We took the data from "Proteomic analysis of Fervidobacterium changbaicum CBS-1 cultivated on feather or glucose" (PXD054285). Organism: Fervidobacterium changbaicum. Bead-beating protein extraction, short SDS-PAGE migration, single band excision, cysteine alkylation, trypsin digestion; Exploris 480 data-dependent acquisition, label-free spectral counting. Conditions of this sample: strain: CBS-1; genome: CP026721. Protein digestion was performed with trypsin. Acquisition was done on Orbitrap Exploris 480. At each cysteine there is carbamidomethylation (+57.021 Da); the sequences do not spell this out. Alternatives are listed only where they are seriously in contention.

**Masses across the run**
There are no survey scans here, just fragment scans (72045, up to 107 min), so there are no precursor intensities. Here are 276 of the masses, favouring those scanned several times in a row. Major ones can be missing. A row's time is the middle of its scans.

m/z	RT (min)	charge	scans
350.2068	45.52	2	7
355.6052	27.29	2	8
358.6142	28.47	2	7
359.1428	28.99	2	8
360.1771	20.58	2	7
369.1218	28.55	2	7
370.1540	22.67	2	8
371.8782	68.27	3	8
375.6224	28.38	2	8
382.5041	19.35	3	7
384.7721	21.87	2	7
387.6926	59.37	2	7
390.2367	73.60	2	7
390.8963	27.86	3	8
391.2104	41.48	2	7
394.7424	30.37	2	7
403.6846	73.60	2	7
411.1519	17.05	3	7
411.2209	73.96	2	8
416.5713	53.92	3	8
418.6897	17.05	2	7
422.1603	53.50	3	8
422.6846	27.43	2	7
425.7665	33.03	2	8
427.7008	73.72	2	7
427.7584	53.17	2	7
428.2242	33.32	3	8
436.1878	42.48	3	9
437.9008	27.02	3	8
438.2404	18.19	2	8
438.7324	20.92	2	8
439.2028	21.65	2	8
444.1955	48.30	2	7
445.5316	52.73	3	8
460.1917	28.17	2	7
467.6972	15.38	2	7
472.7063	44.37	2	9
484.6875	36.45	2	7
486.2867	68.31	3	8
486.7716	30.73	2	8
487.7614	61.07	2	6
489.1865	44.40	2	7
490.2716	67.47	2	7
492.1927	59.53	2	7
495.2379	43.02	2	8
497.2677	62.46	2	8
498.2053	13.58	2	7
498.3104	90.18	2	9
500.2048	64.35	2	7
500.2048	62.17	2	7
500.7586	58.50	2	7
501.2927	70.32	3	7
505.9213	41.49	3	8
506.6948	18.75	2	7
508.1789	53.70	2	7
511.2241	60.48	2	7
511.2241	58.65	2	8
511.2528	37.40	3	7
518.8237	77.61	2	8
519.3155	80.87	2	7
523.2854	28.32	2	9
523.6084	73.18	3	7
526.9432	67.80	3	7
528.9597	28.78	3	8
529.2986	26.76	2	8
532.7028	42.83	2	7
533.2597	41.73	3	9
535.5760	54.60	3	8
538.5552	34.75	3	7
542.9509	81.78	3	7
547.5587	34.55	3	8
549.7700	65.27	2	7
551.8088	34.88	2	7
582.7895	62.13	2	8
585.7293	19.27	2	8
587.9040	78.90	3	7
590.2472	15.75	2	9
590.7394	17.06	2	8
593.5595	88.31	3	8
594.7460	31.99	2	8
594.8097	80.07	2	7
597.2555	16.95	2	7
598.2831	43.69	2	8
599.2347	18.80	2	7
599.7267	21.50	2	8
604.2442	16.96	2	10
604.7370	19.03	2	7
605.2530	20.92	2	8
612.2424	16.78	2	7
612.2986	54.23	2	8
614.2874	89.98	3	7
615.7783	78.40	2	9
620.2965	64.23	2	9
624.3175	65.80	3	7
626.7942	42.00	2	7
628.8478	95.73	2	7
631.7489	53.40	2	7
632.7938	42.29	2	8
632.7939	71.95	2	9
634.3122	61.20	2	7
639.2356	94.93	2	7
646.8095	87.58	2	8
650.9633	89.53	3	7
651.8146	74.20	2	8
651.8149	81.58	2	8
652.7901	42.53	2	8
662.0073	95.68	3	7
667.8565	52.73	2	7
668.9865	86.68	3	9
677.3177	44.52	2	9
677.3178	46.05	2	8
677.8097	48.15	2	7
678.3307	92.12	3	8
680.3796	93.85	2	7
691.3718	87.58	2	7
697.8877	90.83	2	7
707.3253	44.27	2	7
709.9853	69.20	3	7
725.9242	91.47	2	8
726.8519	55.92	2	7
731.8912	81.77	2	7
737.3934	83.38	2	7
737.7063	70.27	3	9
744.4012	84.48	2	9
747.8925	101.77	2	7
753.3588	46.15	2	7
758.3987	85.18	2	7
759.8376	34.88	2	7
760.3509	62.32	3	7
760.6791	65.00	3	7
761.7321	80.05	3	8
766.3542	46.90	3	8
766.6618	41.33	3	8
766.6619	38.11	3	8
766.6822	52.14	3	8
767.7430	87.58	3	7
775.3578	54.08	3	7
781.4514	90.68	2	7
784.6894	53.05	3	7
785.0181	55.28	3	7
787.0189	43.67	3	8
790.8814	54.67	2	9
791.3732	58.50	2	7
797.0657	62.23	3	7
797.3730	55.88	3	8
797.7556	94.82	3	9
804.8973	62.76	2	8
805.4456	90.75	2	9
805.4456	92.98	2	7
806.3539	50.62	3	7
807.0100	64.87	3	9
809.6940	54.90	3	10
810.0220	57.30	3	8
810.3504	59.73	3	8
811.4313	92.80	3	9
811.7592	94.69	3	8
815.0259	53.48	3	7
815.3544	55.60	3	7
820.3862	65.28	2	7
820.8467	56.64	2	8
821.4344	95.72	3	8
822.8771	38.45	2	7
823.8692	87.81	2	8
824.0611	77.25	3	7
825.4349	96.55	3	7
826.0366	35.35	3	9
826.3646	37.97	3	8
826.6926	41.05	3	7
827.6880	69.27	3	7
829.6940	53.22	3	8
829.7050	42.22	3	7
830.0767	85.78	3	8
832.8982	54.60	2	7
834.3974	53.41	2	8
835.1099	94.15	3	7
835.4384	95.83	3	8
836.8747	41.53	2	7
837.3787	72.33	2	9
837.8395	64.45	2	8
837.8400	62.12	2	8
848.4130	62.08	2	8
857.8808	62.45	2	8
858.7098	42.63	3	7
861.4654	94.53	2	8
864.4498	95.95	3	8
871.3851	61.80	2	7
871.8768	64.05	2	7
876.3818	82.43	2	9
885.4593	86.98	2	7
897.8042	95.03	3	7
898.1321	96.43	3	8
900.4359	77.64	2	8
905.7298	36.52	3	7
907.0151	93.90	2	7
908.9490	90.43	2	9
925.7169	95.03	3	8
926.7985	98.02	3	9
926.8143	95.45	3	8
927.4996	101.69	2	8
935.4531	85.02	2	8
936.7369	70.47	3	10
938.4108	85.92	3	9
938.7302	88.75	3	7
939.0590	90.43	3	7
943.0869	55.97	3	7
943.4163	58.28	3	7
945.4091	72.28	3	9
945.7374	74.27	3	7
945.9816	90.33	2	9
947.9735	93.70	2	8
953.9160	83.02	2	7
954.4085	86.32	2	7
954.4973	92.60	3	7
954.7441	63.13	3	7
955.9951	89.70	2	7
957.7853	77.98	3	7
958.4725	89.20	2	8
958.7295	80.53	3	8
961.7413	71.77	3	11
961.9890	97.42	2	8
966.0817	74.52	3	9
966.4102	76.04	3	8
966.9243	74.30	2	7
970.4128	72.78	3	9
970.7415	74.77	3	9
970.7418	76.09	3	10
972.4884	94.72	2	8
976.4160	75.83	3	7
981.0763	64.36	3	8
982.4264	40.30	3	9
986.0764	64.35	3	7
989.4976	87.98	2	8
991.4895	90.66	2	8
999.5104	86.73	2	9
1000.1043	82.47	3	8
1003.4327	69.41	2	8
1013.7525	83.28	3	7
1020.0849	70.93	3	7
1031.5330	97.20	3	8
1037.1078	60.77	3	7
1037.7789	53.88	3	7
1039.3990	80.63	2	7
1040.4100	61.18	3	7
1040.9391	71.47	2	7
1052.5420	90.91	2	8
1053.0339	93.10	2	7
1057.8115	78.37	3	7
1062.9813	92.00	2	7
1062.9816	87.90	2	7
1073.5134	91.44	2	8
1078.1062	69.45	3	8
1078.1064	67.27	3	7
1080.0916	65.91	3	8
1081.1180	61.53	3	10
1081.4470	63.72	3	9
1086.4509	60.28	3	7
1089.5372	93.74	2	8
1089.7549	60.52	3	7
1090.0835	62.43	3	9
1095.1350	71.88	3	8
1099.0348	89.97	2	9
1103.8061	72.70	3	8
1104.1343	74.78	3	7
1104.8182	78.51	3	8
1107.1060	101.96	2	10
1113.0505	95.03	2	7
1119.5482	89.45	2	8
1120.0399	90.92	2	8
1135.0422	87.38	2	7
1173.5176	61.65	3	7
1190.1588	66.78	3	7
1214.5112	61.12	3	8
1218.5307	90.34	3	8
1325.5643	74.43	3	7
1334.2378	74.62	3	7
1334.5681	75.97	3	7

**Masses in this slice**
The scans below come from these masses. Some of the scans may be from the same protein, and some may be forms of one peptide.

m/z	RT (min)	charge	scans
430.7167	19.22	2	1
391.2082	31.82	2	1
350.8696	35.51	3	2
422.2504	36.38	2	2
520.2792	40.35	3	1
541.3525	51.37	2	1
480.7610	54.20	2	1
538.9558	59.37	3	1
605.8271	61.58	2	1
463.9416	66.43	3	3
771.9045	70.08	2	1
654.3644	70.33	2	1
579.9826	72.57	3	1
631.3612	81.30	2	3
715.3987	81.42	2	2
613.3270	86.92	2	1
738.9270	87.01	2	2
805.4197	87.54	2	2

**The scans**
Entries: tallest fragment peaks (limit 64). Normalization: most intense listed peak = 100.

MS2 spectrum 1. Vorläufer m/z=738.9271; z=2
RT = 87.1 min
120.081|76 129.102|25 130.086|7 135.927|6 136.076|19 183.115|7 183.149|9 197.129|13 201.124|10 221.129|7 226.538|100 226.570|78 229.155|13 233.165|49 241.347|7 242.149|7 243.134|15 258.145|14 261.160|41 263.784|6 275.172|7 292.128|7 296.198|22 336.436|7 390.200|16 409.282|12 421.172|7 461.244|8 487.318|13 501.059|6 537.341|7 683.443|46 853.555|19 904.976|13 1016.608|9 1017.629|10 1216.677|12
Top hit: FLEAYGIPVVIQK
Estimated probability: 0.99
Alternative assignments: none found
Source protein: Aminomethyltransferase (gcvT, A0ABX5QRT6)
What each peak is: 120.081: F immonium, 129.102: y(1)-H2O, 130.086: y(1)-NH3, 136.076: Y immonium, 197.129: int(PV), 233.165: a(2), 242.149: int(IQ), 243.134: int(LE), 258.145: y(2)-NH3, 261.160: b(2), 275.172: y(2), 292.128: int(AYG), 296.198: int(PVV), 390.200: b(3), 409.282: int(IPVV), 421.172: int(EAYG), 461.244: b(4), 487.318: y(4), 537.341: int(PVVIQ), 683.443: y(6), 853.555: y(8), 1016.608: y(9), 1216.677: y(11)

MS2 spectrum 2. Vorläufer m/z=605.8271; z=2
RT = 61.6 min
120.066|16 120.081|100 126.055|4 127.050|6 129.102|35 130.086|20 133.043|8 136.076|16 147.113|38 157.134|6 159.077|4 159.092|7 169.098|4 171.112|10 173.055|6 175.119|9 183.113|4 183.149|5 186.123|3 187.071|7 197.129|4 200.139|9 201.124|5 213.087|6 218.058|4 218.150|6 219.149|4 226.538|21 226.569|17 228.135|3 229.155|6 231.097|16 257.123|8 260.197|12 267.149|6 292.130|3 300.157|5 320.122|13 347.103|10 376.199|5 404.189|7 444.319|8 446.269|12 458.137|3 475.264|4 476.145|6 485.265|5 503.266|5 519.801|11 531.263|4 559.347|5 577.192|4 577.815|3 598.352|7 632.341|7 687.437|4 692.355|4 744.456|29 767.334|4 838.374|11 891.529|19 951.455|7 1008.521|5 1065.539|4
Top hit: GDFFGKDALLK
Estimated probability: 0.99
Alternative assignments: none found
Source protein: Aminomethyltransferase (gcvT, A0ABX5QRT6)
What each peak is: 120.081: F immonium, 129.102: y(1)-H2O, 130.086: y(1)-NH3, 147.113: y(1), 159.077: int(DA-CO), 173.055: b(2), 186.123: int(GK), 187.071: int(DA), 260.197: y(2), 292.130: a(3), 300.157: int(DAL), 320.122: b(3), 444.319: y(4), 446.269: y(8)++, 519.801: y(9)++, 559.347: y(5), 687.437: y(6), 744.456: y(7), 767.334: b(7), 838.374: b(8), 891.529: y(8), 951.455: b(9)

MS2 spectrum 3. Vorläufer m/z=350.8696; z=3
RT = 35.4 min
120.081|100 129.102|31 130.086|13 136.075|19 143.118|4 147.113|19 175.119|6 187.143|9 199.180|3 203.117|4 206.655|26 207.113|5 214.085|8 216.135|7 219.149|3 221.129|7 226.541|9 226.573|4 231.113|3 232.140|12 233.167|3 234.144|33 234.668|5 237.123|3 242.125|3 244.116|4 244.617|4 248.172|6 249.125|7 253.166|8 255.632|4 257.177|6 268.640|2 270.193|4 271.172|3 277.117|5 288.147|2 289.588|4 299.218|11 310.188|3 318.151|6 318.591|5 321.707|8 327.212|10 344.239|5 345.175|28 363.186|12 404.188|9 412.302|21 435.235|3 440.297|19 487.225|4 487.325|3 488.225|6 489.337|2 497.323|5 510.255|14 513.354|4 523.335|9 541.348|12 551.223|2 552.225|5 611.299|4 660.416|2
Top hit: LRGLTFESK
Estimated probability: 0.99
Alternative assignments: none found
Source protein: Aminomethyltransferase (gcvT, A0ABX5QRT6)
What each peak is: 120.081: F immonium, 129.102: y(1)-H2O, 130.086: y(1)-NH3, 147.113: y(1), 216.135: y(2)-H2O, 221.129: int(TF-CO), 231.113: int(TF-H2O), 234.144: y(2), 249.125: int(TF), 253.166: b(2)-NH3, 255.632: y(4)++, 270.193: b(2), 271.172: b(5)++, 277.117: int(FE), 299.218: a(3), 310.188: b(3)-NH3, 327.212: b(3), 345.175: y(3)-H2O, 363.186: y(3), 412.302: a(4), 440.297: b(4), 510.255: y(4), 523.335: b(5)-H2O, 541.348: b(5), 611.299: y(5)

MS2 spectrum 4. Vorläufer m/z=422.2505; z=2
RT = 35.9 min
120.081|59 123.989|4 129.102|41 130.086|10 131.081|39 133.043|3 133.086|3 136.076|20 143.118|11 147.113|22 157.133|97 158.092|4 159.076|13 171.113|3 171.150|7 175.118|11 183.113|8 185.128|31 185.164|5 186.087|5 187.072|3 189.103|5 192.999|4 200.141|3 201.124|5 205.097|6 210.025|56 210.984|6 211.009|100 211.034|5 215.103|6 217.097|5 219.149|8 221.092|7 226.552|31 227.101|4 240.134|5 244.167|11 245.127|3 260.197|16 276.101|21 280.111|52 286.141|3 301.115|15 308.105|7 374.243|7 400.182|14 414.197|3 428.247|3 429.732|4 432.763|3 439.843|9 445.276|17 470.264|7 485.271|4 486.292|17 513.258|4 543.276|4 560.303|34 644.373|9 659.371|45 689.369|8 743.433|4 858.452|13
Top hit: ALVDANIK
Estimated probability: 0.99
Alternative assignments: none found
Source protein: Aminomethyltransferase (gcvT, A0ABX5QRT6)
What each peak is: 129.102: y(1)-H2O, 130.086: y(1)-NH3, 147.113: y(1), 157.133: a(2), 185.128: b(2), 260.197: y(2), 286.141: int(VDA), 301.115: int(DAN), 374.243: y(3), 400.182: int(VDAN), 414.197: int(DANI), 428.247: y(4)-NH3, 445.276: y(4), 470.264: b(5), 543.276: y(5)-NH3, 560.303: y(5), 659.371: y(6)

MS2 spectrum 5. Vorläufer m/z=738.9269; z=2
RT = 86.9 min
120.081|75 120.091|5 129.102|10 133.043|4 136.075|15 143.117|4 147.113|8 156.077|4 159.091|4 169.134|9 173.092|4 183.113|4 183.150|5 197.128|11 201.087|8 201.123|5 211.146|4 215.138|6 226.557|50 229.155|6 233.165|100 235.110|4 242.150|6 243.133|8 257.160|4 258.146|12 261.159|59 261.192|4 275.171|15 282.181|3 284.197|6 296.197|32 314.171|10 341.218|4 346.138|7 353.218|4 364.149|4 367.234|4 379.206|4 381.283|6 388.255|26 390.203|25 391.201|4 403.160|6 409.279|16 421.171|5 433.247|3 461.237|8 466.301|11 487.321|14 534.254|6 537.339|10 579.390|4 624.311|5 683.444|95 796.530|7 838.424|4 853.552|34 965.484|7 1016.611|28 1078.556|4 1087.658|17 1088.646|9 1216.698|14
The same precursor as scan 1 and at about the same time. Recurring here: scan 1's b(3), b(4), y(2), y(4), y(6), y(8), y(9) and y(11).
Top hit: FLEAYGIPVVIQK
Estimated probability: 0.99
Alternative assignments: none found
Source protein: Aminomethyltransferase (gcvT, A0ABX5QRT6)
What each peak is: 120.081: F immonium, 129.102: y(1)-H2O, 136.075: Y immonium, 147.113: y(1), 169.134: int(PV-CO), 173.092: int(EA-CO), 183.150: int(IP-CO), 197.128: int(PV), 201.087: int(EA), 211.146: int(IP), 215.138: int(LE-CO), 233.165: a(2), 242.150: int(IQ), 243.133: int(LE), 257.160: y(2)-H2O, 258.146: y(2)-NH3, 261.159: b(2), 275.171: y(2), 296.197: int(PVV), 314.171: int(LEA), 341.218: int(VIQ), 346.138: int(EAY-H2O), 364.149: int(EAY), 367.234: int(GIPV), 388.255: y(3), 390.203: b(3), 409.279: int(IPVV), 421.171: int(EAYG), 433.247: a(4), 461.237: b(4), 487.321: y(4), 537.339: int(PVVIQ), 624.311: b(5), 683.444: y(6), 796.530: y(7), 853.552: y(8), 1016.611: y(9), 1087.658: y(10), 1216.698: y(11)

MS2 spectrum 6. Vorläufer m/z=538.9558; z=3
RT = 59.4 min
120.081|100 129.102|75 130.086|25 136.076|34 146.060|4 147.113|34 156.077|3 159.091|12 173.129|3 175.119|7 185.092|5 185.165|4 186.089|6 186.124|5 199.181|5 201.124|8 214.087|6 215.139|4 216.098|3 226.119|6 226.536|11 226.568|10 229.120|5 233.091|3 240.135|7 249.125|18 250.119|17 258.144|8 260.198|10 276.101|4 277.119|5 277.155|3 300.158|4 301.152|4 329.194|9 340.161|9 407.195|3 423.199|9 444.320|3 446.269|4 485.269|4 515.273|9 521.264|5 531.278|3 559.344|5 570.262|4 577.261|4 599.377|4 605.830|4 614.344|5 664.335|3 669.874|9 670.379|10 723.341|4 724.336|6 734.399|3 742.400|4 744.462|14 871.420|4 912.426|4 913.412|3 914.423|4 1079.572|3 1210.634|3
Relative to scan 2, the neutral mass is about 404.21 Da heavier. Recurring here: scan 2's y(1), y(2), y(4), y(5), y(7) and y(8)++. Moved by the same mass: scan 2's b(2) to 577.261 (b(5) here), b(3) to 724.336 (b(6) here).
Top hit: FEKGDFFGKDALLK
Estimated probability: 0.99
Alternative assignments: none found
Source protein: Aminomethyltransferase (gcvT, A0ABX5QRT6)
What each peak is: 120.081: F immonium, 129.102: y(1)-H2O, 130.086: y(1)-NH3, 147.113: y(1), 186.124: int(KG), 240.135: int(EK-H2O), 249.125: a(2), 258.144: int(EK), 260.198: y(2), 277.119: b(2), 300.158: int(DAL), 301.152: int(KGD), 444.320: y(4), 446.269: y(8)++, 559.344: y(5), 577.261: b(5), 605.830: y(11)++, 669.874: y(12)++, 670.379: y(12)++ iso1, 724.336: b(6), 734.399: y(13)++, 744.462: y(7), 1210.634: y(11)

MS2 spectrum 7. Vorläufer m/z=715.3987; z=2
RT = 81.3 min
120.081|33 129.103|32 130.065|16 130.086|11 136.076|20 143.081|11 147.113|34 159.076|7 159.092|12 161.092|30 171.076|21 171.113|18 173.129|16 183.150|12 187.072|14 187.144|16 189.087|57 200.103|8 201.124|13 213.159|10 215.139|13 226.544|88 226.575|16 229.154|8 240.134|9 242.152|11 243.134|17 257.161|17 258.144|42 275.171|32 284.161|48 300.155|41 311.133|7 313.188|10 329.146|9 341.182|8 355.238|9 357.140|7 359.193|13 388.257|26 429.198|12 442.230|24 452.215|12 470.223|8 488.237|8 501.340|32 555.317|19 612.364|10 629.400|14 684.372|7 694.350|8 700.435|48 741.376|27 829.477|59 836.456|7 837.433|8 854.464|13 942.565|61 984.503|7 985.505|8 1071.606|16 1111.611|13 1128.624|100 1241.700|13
Top hit: STIGELEAQLIQK
Estimated probability: 0.99
Alternative assignments: none found
Source protein: Aminomethyltransferase (gcvT, A0ABX5QRT6)
What each peak is: 129.103: y(1)-H2O, 130.086: y(1)-NH3, 147.113: y(1), 159.076: int(GE-CO), 161.092: a(2), 171.076: b(2)-H2O, 171.113: int(IG), 187.072: int(GE), 187.144: int(TI-CO), 189.087: b(2), 200.103: int(AQ), 215.139: int(TI), 242.152: int(QL), 243.134: int(EL), 257.161: y(2)-H2O, 258.144: y(2)-NH3, 275.171: y(2), 284.161: b(3)-H2O, 300.155: int(IGE), 311.133: int(EAQ-H2O), 313.188: int(AQL), 329.146: int(EAQ), 341.182: b(4)-H2O, 359.193: b(4), 388.257: y(3), 429.198: int(GELE), 442.230: int(LEAQ), 470.223: b(5)-H2O, 488.237: b(5), 501.340: y(4), 612.364: y(5)-NH3, 629.400: y(5), 700.435: y(6), 829.477: y(7), 942.565: y(8), 1071.606: y(9), 1111.611: y(10)-NH3, 1128.624: y(10), 1241.700: y(11)

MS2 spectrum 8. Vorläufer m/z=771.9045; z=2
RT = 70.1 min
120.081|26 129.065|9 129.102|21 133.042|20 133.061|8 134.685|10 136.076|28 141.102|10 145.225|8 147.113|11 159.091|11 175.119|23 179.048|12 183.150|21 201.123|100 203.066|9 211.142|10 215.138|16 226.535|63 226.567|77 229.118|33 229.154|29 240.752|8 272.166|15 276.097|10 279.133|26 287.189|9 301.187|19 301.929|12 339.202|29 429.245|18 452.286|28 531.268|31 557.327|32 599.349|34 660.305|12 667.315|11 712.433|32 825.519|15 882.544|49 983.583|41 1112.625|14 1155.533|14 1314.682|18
Top hit: DISDETGLIAVQGPK
Estimated probability: 0.99
Alternative assignments: none found
Source protein: Aminomethyltransferase (gcvT, A0ABX5QRT6)
What each peak is: 129.102: y(1)-H2O, 147.113: y(1), 201.123: a(2), 229.118: b(2), 301.187: y(3), 429.245: y(4), 599.349: y(6), 712.433: y(7), 825.519: y(8), 882.544: y(9), 983.583: y(10), 1112.625: y(11), 1314.682: y(13)

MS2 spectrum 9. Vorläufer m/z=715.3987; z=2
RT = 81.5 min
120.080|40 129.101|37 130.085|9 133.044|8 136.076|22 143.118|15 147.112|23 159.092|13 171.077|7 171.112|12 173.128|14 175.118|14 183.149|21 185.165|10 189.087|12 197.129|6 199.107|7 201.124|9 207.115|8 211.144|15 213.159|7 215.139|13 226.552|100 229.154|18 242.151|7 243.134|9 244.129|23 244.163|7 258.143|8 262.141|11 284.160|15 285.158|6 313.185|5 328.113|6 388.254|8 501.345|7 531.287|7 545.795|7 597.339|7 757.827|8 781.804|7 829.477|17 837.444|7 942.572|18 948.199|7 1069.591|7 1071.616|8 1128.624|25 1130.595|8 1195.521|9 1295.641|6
Same precursor as scan 7 and at about the same time. Shared peaks include that scan's b(2), y(1), y(3), y(4), y(7), y(8), y(9) and y(10).
Top hit: STIGELEAQLIQK
Estimated probability: 0.99
Alternative assignments: none found
Source protein: Aminomethyltransferase (gcvT, A0ABX5QRT6)
What each peak is: 129.101: y(1)-H2O, 130.085: y(1)-NH3, 147.112: y(1), 171.077: b(2)-H2O, 189.087: b(2), 258.143: y(2)-NH3, 284.160: b(3)-H2O, 313.185: int(AQL), 388.254: y(3), 501.345: y(4), 829.477: y(7), 942.572: y(8), 1071.616: y(9), 1128.624: y(10)

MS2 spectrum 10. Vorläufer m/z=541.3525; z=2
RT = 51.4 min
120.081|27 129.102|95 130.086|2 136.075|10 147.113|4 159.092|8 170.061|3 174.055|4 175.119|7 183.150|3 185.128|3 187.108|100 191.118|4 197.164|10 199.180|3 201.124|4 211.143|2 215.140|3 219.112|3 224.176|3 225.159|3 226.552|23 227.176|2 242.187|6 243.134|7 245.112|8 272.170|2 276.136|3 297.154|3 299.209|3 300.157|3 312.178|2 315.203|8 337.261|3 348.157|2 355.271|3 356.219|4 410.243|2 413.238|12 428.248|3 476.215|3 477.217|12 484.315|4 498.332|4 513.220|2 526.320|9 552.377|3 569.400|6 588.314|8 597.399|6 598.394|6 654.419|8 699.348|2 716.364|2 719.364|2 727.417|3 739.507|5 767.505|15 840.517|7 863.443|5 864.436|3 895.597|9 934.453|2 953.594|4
Top hit: KLLEIGIKPA
Estimated probability: 0.99
Alternative assignments: none found
Source protein: Aminomethyltransferase (gcvT, A0ABX5QRT6)
What each peak is: 187.108: y(2), 224.176: b(2)-H2O, 225.159: b(2)-NH3, 242.187: b(2), 299.209: int(GIK), 300.157: int(EIG), 315.203: y(3), 337.261: b(3)-H2O, 355.271: b(3), 356.219: int(LLE), 413.238: int(LEIG), 484.315: b(4), 569.400: a(5), 597.399: b(5), 598.394: y(6), 654.419: b(6), 739.507: a(7), 767.505: b(7), 840.517: y(8), 895.597: b(8), 953.594: y(9)

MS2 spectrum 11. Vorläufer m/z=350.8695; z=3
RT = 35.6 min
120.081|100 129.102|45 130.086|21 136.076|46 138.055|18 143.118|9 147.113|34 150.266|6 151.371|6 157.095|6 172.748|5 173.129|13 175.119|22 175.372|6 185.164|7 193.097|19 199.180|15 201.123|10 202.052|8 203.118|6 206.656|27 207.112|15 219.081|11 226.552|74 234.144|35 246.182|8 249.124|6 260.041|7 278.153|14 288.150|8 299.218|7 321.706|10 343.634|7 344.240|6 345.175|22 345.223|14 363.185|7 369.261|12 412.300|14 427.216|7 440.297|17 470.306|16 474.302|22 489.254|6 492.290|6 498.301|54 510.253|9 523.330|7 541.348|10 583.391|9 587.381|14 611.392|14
Same precursor as scan 3 and at about the same time. Recurring here: that scan's b(4), b(5), y(1), y(2), y(3) and y(4).
Top hit: LRGLTFESK
Estimated probability: 0.99
Alternative assignments: none found
Source protein: Aminomethyltransferase (gcvT, A0ABX5QRT6)
What each peak is: 120.081: F immonium, 129.102: y(1)-H2O, 130.086: y(1)-NH3, 147.113: y(1), 234.144: y(2), 299.218: a(3), 345.175: y(3)-H2O, 363.185: y(3), 412.300: a(4), 440.297: b(4), 510.253: y(4), 523.330: b(5)-H2O, 541.348: b(5)

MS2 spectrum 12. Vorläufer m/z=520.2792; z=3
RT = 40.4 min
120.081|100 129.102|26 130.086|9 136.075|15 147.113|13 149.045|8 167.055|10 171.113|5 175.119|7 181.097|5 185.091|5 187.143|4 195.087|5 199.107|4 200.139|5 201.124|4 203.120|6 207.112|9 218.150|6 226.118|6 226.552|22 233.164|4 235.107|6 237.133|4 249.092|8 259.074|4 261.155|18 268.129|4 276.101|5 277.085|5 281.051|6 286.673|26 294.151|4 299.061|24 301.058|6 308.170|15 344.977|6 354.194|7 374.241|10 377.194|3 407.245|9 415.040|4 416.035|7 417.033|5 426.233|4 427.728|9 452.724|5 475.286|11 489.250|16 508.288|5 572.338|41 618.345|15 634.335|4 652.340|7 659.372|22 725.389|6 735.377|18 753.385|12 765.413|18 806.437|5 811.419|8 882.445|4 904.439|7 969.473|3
Top hit: IGHVTSGTFSPTLNK
Estimated probability: 0.99
Alternative assignments: none found
Source protein: Aminomethyltransferase (gcvT, A0ABX5QRT6)
What each peak is: 120.081: F immonium, 129.102: y(1)-H2O, 130.086: y(1)-NH3, 147.113: y(1), 171.113: b(2), 181.097: int(PT-H2O), 185.091: int(SP), 195.087: int(GH), 199.107: int(PT), 201.124: int(VT), 207.112: int(FS-CO), 235.107: int(FS), 237.133: int(HV), 261.155: y(2), 286.673: y(5)++, 308.170: b(3), 374.241: y(3), 377.194: b(8)++, 407.245: b(4), 426.233: int(PTLN), 475.286: y(4), 508.288: b(5), 572.338: y(5), 634.335: b(7)-H2O, 652.340: b(7), 659.372: y(6), 725.389: a(8), 735.377: b(8)-H2O, 753.385: b(8), 806.437: y(7), 882.445: b(9)-H2O, 969.473: b(10)-H2O

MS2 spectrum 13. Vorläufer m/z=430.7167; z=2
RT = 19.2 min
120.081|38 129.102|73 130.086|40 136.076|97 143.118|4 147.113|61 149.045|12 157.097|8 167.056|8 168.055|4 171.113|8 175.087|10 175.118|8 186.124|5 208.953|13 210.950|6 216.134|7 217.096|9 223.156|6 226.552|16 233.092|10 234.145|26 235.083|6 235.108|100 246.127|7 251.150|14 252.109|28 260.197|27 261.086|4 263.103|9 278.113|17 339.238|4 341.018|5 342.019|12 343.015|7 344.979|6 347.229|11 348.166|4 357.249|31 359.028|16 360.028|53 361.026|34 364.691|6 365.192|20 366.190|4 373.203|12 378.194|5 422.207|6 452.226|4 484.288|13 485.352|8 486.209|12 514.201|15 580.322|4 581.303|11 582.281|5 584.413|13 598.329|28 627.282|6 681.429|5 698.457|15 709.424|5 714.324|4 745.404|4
Top hit: DFNHLSK
Estimated probability: 0.80
Alternative assignments: DFNHISK 0.15
Source protein: Aminomethyltransferase (gcvT, A0ABX5QRT6)
What each peak is (best match): 120.081: F immonium, 129.102: y(1)-H2O, 130.086: y(1)-NH3, 147.113: y(1), 216.134: y(2)-H2O, 234.145: y(2), 235.108: a(2), 263.103: b(2), 347.229: y(3), 364.691: y(6)-NH3++, 365.192: int(NHL), 373.203: y(6)++, 422.207: precursor-NH3++, 452.226: int(NHLS), 484.288: y(4), 486.209: a(4), 514.201: b(4), 580.322: y(5)-H2O, 581.303: y(5)-NH3, 598.329: y(5), 627.282: b(5), 714.324: b(6), 745.404: y(6)

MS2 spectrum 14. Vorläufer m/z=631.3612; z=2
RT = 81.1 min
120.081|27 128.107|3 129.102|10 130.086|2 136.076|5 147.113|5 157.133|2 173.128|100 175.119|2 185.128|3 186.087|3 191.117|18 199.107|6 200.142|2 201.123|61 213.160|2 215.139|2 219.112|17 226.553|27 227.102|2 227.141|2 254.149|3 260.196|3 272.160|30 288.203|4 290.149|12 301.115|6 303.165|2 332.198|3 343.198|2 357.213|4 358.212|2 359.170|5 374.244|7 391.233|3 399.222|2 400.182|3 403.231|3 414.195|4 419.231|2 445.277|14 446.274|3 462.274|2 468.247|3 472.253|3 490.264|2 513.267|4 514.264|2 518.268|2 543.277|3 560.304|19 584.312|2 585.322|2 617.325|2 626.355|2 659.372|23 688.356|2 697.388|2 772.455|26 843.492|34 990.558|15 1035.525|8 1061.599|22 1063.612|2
Compared with scan 4, this peptide measures about 418.22 Da heavier. Shared peaks include scan 4's y(1), y(2), y(3), y(4), y(5) and y(6).
Top hit: SIAFALVDANIK
Estimated probability: 0.99
Alternative assignments: none found
Source protein: Aminomethyltransferase (gcvT, A0ABX5QRT6)
What each peak is: 120.081: F immonium, 129.102: y(1)-H2O, 130.086: y(1)-NH3, 147.113: y(1), 157.133: int(IA-CO), 173.128: a(2), 185.128: int(IA), 186.087: int(AN), 191.117: int(AF-CO), 201.123: b(2), 213.160: int(LV), 219.112: int(AF), 254.149: b(3)-H2O, 260.196: y(2), 272.160: b(3), 290.149: int(AFA), 301.115: int(DAN), 332.198: int(IAF), 357.213: y(3)-NH3, 374.244: y(3), 391.233: a(4), 399.222: int(ALVD), 400.182: int(VDAN), 403.231: int(IAFA), 414.195: int(DANI), 419.231: b(4), 445.277: y(4), 462.274: a(5), 472.253: b(5)-H2O, 490.264: b(5), 543.277: y(5)-NH3, 560.304: y(5), 659.372: y(6), 772.455: y(7), 843.492: y(8), 990.558: y(9), 1061.599: y(10)

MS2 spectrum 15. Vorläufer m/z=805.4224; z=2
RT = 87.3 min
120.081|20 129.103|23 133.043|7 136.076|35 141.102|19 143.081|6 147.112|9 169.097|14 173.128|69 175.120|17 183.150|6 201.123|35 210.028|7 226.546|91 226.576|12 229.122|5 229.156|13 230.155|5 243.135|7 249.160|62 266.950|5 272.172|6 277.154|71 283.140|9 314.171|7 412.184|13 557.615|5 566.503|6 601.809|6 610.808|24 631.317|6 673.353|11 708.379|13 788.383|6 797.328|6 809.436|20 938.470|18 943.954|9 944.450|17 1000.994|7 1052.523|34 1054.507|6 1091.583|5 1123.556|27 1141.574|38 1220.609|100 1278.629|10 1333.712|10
Top hit: LYLPANETTFVWR
Estimated probability: 0.99
Alternative assignments: none found
Source protein: Aminomethyltransferase (gcvT, A0ABX5QRT6)
What each peak is: 120.081: F immonium, 136.076: Y immonium, 141.102: int(PA-CO), 169.097: int(PA), 175.120: y(1), 249.160: a(2), 277.154: b(2), 283.140: int(PAN), 412.184: int(PANE), 601.809: y(10)-H2O++, 610.808: y(10)++, 708.379: y(5), 809.436: y(6), 938.470: y(7), 1052.523: y(8), 1123.556: y(9), 1220.609: y(10), 1333.712: y(11)

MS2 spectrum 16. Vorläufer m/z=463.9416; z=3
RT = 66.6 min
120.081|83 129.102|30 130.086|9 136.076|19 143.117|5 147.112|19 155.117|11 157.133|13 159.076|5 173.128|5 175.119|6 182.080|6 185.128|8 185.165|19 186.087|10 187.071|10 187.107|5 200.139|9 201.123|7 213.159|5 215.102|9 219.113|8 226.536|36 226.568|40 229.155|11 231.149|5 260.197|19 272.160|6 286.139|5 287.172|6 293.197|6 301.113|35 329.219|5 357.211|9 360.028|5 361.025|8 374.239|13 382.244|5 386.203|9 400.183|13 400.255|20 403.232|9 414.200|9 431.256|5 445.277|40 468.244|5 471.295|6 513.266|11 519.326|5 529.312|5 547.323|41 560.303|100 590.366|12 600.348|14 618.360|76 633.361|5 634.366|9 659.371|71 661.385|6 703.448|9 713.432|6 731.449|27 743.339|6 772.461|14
Relative to scan 14, the neutral mass is about 128.10 Da heavier. Recurring here: scan 14's y(1), y(2), y(3), y(4), y(5), y(6) and y(7). Shifted by that mass: scan 14's b(2) to 329.219 (b(3) here), b(3) to 400.255 (b(4) here), b(4) to 547.323 (b(5) here), b(5) to 618.360 (b(6) here).
Top hit: KSIAFALVDANIK
Estimated probability: 0.99
Alternative assignments: none found
Source protein: Aminomethyltransferase (gcvT, A0ABX5QRT6)
What each peak is: 120.081: F immonium, 129.102: y(1)-H2O, 130.086: y(1)-NH3, 147.112: y(1), 157.133: int(IA-CO), 159.076: int(DA-CO), 173.128: int(SI-CO), 185.128: int(IA), 185.165: int(LV-CO), 186.087: int(AN), 187.071: int(DA), 187.107: int(VD-CO), 201.123: int(SI), 213.159: int(LV), 215.102: int(VD), 219.113: int(AF), 260.197: y(2), 272.160: int(SIA), 286.139: int(VDA), 301.113: int(DAN), 329.219: b(3), 357.211: y(3)-NH3, 374.239: y(3), 382.244: b(4)-H2O, 400.183: int(VDAN), 400.255: b(4), 403.232: int(IAFA), 414.200: int(DANI), 445.277: y(4), 519.326: a(5), 529.312: b(5)-H2O, 547.323: b(5), 560.303: y(5), 590.366: a(6), 600.348: b(6)-H2O, 618.360: b(6), 659.371: y(6), 703.448: a(7), 713.432: b(7)-H2O, 731.449: b(7), 772.461: y(7)

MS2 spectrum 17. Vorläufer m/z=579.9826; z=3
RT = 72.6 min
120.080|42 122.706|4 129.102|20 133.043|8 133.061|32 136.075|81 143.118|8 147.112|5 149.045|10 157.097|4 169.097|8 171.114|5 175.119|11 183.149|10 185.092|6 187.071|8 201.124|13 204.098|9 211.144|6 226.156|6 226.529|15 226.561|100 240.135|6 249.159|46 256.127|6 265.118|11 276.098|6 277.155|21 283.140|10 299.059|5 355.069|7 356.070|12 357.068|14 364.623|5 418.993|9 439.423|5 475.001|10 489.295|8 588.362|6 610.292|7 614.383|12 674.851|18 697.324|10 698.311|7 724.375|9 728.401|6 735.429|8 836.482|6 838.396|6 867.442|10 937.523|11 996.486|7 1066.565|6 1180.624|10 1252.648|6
Compared with scan 15, this peptide measures about 128.10 Da heavier. The peaks in common include that scan's b(2). Shifted by that mass, divided by the ion's charge: scan 15's y(5) to 836.482 (y(6) here), y(6) to 937.523 (y(7) here), y(7) to 1066.565 (y(8) here), y(8) to 1180.624 (y(9) here), y(10)++ to 674.851 (y(11)++ here).
Top hit: LYLPANETTFVWRK
Estimated probability: 0.99
Alternative assignments: none found
Source protein: Aminomethyltransferase (gcvT, A0ABX5QRT6)
What each peak is: 120.080: F immonium, 129.102: y(1)-H2O, 136.075: Y immonium, 147.112: y(1), 249.159: a(2), 277.155: b(2), 283.140: int(PAN), 489.295: y(3), 588.362: y(4), 674.851: y(11)++, 735.429: y(5), 836.482: y(6), 937.523: y(7), 1066.565: y(8), 1180.624: y(9)

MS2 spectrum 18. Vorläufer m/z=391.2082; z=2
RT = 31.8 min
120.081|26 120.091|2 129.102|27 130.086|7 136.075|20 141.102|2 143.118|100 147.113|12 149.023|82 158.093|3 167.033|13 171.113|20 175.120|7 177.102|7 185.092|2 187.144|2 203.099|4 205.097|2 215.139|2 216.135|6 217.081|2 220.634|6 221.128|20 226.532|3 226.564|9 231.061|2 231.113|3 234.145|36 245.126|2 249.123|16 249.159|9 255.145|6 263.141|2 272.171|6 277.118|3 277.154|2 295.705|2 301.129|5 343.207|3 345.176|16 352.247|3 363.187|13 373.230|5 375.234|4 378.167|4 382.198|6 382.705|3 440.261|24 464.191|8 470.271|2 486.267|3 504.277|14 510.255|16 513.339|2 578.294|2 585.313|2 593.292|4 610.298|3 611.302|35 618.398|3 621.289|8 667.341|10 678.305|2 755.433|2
Compared with scan 11, this peptide measures about 269.18 Da lighter. Recurring here: scan 11's y(1), y(2), y(3) and y(4). Shifted by that mass: scan 11's b(4) to 171.113 (b(2) here).
Top hit: GLTFESK
Estimated probability: 0.99
Alternative assignments: none found
Source protein: Aminomethyltransferase (gcvT, A0ABX5QRT6)
What each peak is: 120.081: F immonium, 129.102: y(1)-H2O, 130.086: y(1)-NH3, 143.118: a(2), 147.113: y(1), 171.113: b(2), 187.144: int(LT-CO), 215.139: int(LT), 216.135: y(2)-H2O, 217.081: int(ES), 221.128: int(TF-CO), 231.113: int(TF-H2O), 234.145: y(2), 249.123: int(TF), 277.118: int(FE), 345.176: y(3)-H2O, 363.187: y(3), 378.167: int(TFE), 382.198: precursor-H2O++, 510.255: y(4), 593.292: y(5)-H2O, 611.302: y(5)

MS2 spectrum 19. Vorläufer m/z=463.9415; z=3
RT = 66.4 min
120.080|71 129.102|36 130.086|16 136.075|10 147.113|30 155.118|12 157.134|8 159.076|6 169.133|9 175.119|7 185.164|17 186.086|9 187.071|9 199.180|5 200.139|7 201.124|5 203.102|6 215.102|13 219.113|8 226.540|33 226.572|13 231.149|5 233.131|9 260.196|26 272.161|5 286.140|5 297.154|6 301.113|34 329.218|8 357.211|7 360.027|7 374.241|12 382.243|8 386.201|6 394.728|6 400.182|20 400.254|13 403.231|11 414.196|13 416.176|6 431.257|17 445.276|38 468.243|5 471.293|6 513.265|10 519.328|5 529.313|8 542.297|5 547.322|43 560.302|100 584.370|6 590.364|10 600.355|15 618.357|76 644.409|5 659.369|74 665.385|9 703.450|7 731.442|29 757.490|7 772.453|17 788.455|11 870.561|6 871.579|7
Same precursor as scan 16 and at about the same time. The peaks in common include that scan's b(7), y(1), y(2), y(3), y(4), y(5), y(6) and y(7).
Top hit: KSIAFALVDANIK
Estimated probability: 0.99
Alternative assignments: none found
Source protein: Aminomethyltransferase (gcvT, A0ABX5QRT6)
What each peak is: 120.080: F immonium, 129.102: y(1)-H2O, 130.086: y(1)-NH3, 147.113: y(1), 159.076: int(DA-CO), 186.086: int(AN), 187.071: int(DA), 201.124: int(SI), 215.102: int(VD), 219.113: int(AF), 260.196: y(2), 272.161: int(SIA), 286.140: int(VDA), 301.113: int(DAN), 329.218: b(3), 357.211: y(3)-NH3, 374.241: y(3), 382.243: b(4)-H2O, 400.182: int(VDAN), 400.254: b(4), 403.231: int(IAFA), 414.196: int(DANI), 445.276: y(4), 519.328: a(5), 529.313: b(5)-H2O, 542.297: y(5)-H2O, 547.322: b(5), 560.302: y(5), 590.364: a(6), 618.357: b(6), 659.369: y(6), 703.450: a(7), 731.442: b(7), 772.453: y(7)

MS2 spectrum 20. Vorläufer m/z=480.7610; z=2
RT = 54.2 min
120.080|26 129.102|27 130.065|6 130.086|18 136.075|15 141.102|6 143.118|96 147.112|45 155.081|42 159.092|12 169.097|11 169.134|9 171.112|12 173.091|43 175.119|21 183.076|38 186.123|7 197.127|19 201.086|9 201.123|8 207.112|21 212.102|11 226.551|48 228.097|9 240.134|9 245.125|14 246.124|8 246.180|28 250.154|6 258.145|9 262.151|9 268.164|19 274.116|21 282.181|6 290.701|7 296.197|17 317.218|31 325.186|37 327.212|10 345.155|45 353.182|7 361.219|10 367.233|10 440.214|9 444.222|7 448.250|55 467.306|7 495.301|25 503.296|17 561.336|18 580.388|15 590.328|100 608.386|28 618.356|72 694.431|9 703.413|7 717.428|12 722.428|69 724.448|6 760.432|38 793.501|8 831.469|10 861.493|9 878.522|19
Top hit: EAGISWAVK
Estimated probability: 0.99
Alternative assignments: none found
Source protein: Aminomethyltransferase (gcvT, A0ABX5QRT6)
What each peak is: 129.102: y(1)-H2O, 130.086: y(1)-NH3, 147.112: y(1), 159.092: W immonium, 173.091: a(2), 183.076: b(2)-H2O, 201.086: b(2), 240.134: int(GIS-H2O), 246.180: y(2), 258.145: int(GIS), 317.218: y(3), 345.155: int(SWA), 353.182: b(4)-H2O, 440.214: b(5)-H2O, 444.222: int(GISW), 503.296: y(4), 590.328: y(5), 703.413: y(6), 760.432: y(7), 831.469: y(8)

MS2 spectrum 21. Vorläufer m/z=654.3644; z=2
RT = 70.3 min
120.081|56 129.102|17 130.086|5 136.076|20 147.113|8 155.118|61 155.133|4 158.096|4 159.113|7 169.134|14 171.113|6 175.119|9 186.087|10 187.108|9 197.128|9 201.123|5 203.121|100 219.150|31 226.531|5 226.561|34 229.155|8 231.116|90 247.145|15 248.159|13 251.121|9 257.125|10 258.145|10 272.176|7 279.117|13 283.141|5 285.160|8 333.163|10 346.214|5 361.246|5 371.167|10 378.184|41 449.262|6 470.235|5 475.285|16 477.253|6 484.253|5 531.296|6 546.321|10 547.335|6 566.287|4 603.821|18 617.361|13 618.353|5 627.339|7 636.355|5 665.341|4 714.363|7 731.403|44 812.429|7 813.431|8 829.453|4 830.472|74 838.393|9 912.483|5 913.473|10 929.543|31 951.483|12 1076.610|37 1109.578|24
Top hit: VMFVVNAANITK at M+1
Estimated probability: 0.99
Alternative assignments: none found
Source protein: Aminomethyltransferase (gcvT, A0ABX5QRT6)
What each peak is: 120.081: F immonium, 129.102: y(1)-H2O, 130.086: y(1)-NH3, 147.113: y(1), 186.087: int(NA), 203.121: a(2), 219.150: int(FV-CO), 231.116: b(2), 247.145: int(FV), 248.159: y(2), 251.121: int(MF-CO), 257.125: int(NAA), 279.117: int(MF), 346.214: int(FVV), 361.246: y(3), 371.167: int(NAAN), 378.184: b(3), 475.285: y(4), 477.253: b(4), 546.321: y(5), 617.361: y(6), 731.403: y(7), 830.472: y(8), 929.543: y(9), 1076.610: y(10)

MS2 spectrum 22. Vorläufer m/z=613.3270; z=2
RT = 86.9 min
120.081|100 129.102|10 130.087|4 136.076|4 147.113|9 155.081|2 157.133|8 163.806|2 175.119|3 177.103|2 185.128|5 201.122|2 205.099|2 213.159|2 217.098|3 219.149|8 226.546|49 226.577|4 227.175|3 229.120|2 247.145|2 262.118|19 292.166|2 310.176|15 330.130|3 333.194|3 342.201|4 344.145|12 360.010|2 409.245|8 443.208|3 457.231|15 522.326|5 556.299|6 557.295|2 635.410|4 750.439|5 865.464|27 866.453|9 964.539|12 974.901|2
Top hit: GGFVDDLLVYK
Estimated probability: 0.99
Alternative assignments: none found
Source protein: Aminomethyltransferase (gcvT, A0ABX5QRT6)
What each peak is: 120.081: F immonium, 129.102: y(1)-H2O, 130.087: y(1)-NH3, 136.076: Y immonium, 147.113: y(1), 201.122: int(DL-CO), 213.159: int(LV), 219.149: int(FV-CO), 227.175: int(LL), 229.120: int(DL), 247.145: int(FV), 262.118: b(3), 292.166: y(2)-H2O, 310.176: y(2), 330.130: int(VDD), 342.201: int(DLL), 344.145: int(DDL), 409.245: y(3), 457.231: int(DDLL), 522.326: y(4), 556.299: y(9)++, 635.410: y(5), 750.439: y(6), 865.464: y(7), 964.539: y(8)

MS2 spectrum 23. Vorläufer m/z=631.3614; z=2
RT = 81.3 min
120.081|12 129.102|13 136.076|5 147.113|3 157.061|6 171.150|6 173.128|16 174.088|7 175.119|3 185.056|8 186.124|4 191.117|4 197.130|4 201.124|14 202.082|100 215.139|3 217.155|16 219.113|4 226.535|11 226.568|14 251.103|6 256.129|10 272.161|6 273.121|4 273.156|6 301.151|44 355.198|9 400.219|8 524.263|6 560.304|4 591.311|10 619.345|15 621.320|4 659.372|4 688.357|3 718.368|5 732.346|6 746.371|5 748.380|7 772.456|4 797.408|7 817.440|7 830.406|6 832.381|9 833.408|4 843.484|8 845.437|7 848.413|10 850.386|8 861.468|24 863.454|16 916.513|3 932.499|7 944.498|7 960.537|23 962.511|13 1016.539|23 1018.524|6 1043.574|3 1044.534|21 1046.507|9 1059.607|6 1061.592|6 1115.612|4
The same precursor as scan 14 and at about the same time. The peaks in common include that scan's b(2), b(3), y(1), y(5), y(6), y(7), y(8) and y(10).
Top hit: SIAFALVDANIK
Estimated probability: 0.90
Alternative assignments: none found
Source protein: Aminomethyltransferase (gcvT, A0ABX5QRT6)
What each peak is: 120.081: F immonium, 129.102: y(1)-H2O, 147.113: y(1), 173.128: a(2), 201.124: b(2), 272.161: b(3), 560.304: y(5), 659.372: y(6), 772.456: y(7), 817.440: b(8), 843.484: y(8), 1043.574: y(10)-H2O, 1061.592: y(10), 1115.612: b(11)

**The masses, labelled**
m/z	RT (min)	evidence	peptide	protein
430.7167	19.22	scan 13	DFNHLSK (I or L uncertain)	gcvT
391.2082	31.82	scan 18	GLTFESK	gcvT
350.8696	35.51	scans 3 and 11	LRGLTFESK	gcvT
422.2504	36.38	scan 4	ALVDANIK	gcvT
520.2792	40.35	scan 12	IGHVTSGTFSPTLNK	gcvT
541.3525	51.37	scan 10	KLLEIGIKPA	gcvT
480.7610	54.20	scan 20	EAGISWAVK	gcvT
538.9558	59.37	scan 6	FEKGDFFGKDALLK	gcvT
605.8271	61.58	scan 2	GDFFGKDALLK	gcvT
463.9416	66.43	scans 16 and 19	KSIAFALVDANIK	gcvT
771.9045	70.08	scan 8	DISDETGLIAVQGPK	gcvT
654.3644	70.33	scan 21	VMFVVNAANITK at M+1	gcvT
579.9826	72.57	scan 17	LYLPANETTFVWRK	gcvT
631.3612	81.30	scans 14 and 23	SIAFALVDANIK	gcvT
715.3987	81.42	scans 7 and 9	STIGELEAQLIQK	gcvT
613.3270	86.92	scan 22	GGFVDDLLVYK	gcvT
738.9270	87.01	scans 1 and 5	FLEAYGIPVVIQK	gcvT
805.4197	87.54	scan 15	LYLPANETTFVWR	gcvT

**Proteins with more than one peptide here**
- Scans 1, 2, 3, 4, 5, 6, 7, 8, 9, 10, 11, 12, 13, 14, 15, 16, 17, 18, 19, 20, 21, 22 and 23: 18 peptides of Aminomethyltransferase (gcvT, A0ABX5QRT6). These scans cover residues 7-32, 160-170, 176-194, 205-219, 265-287, 316-338, 348-356 and 372-398 of its 430 residues.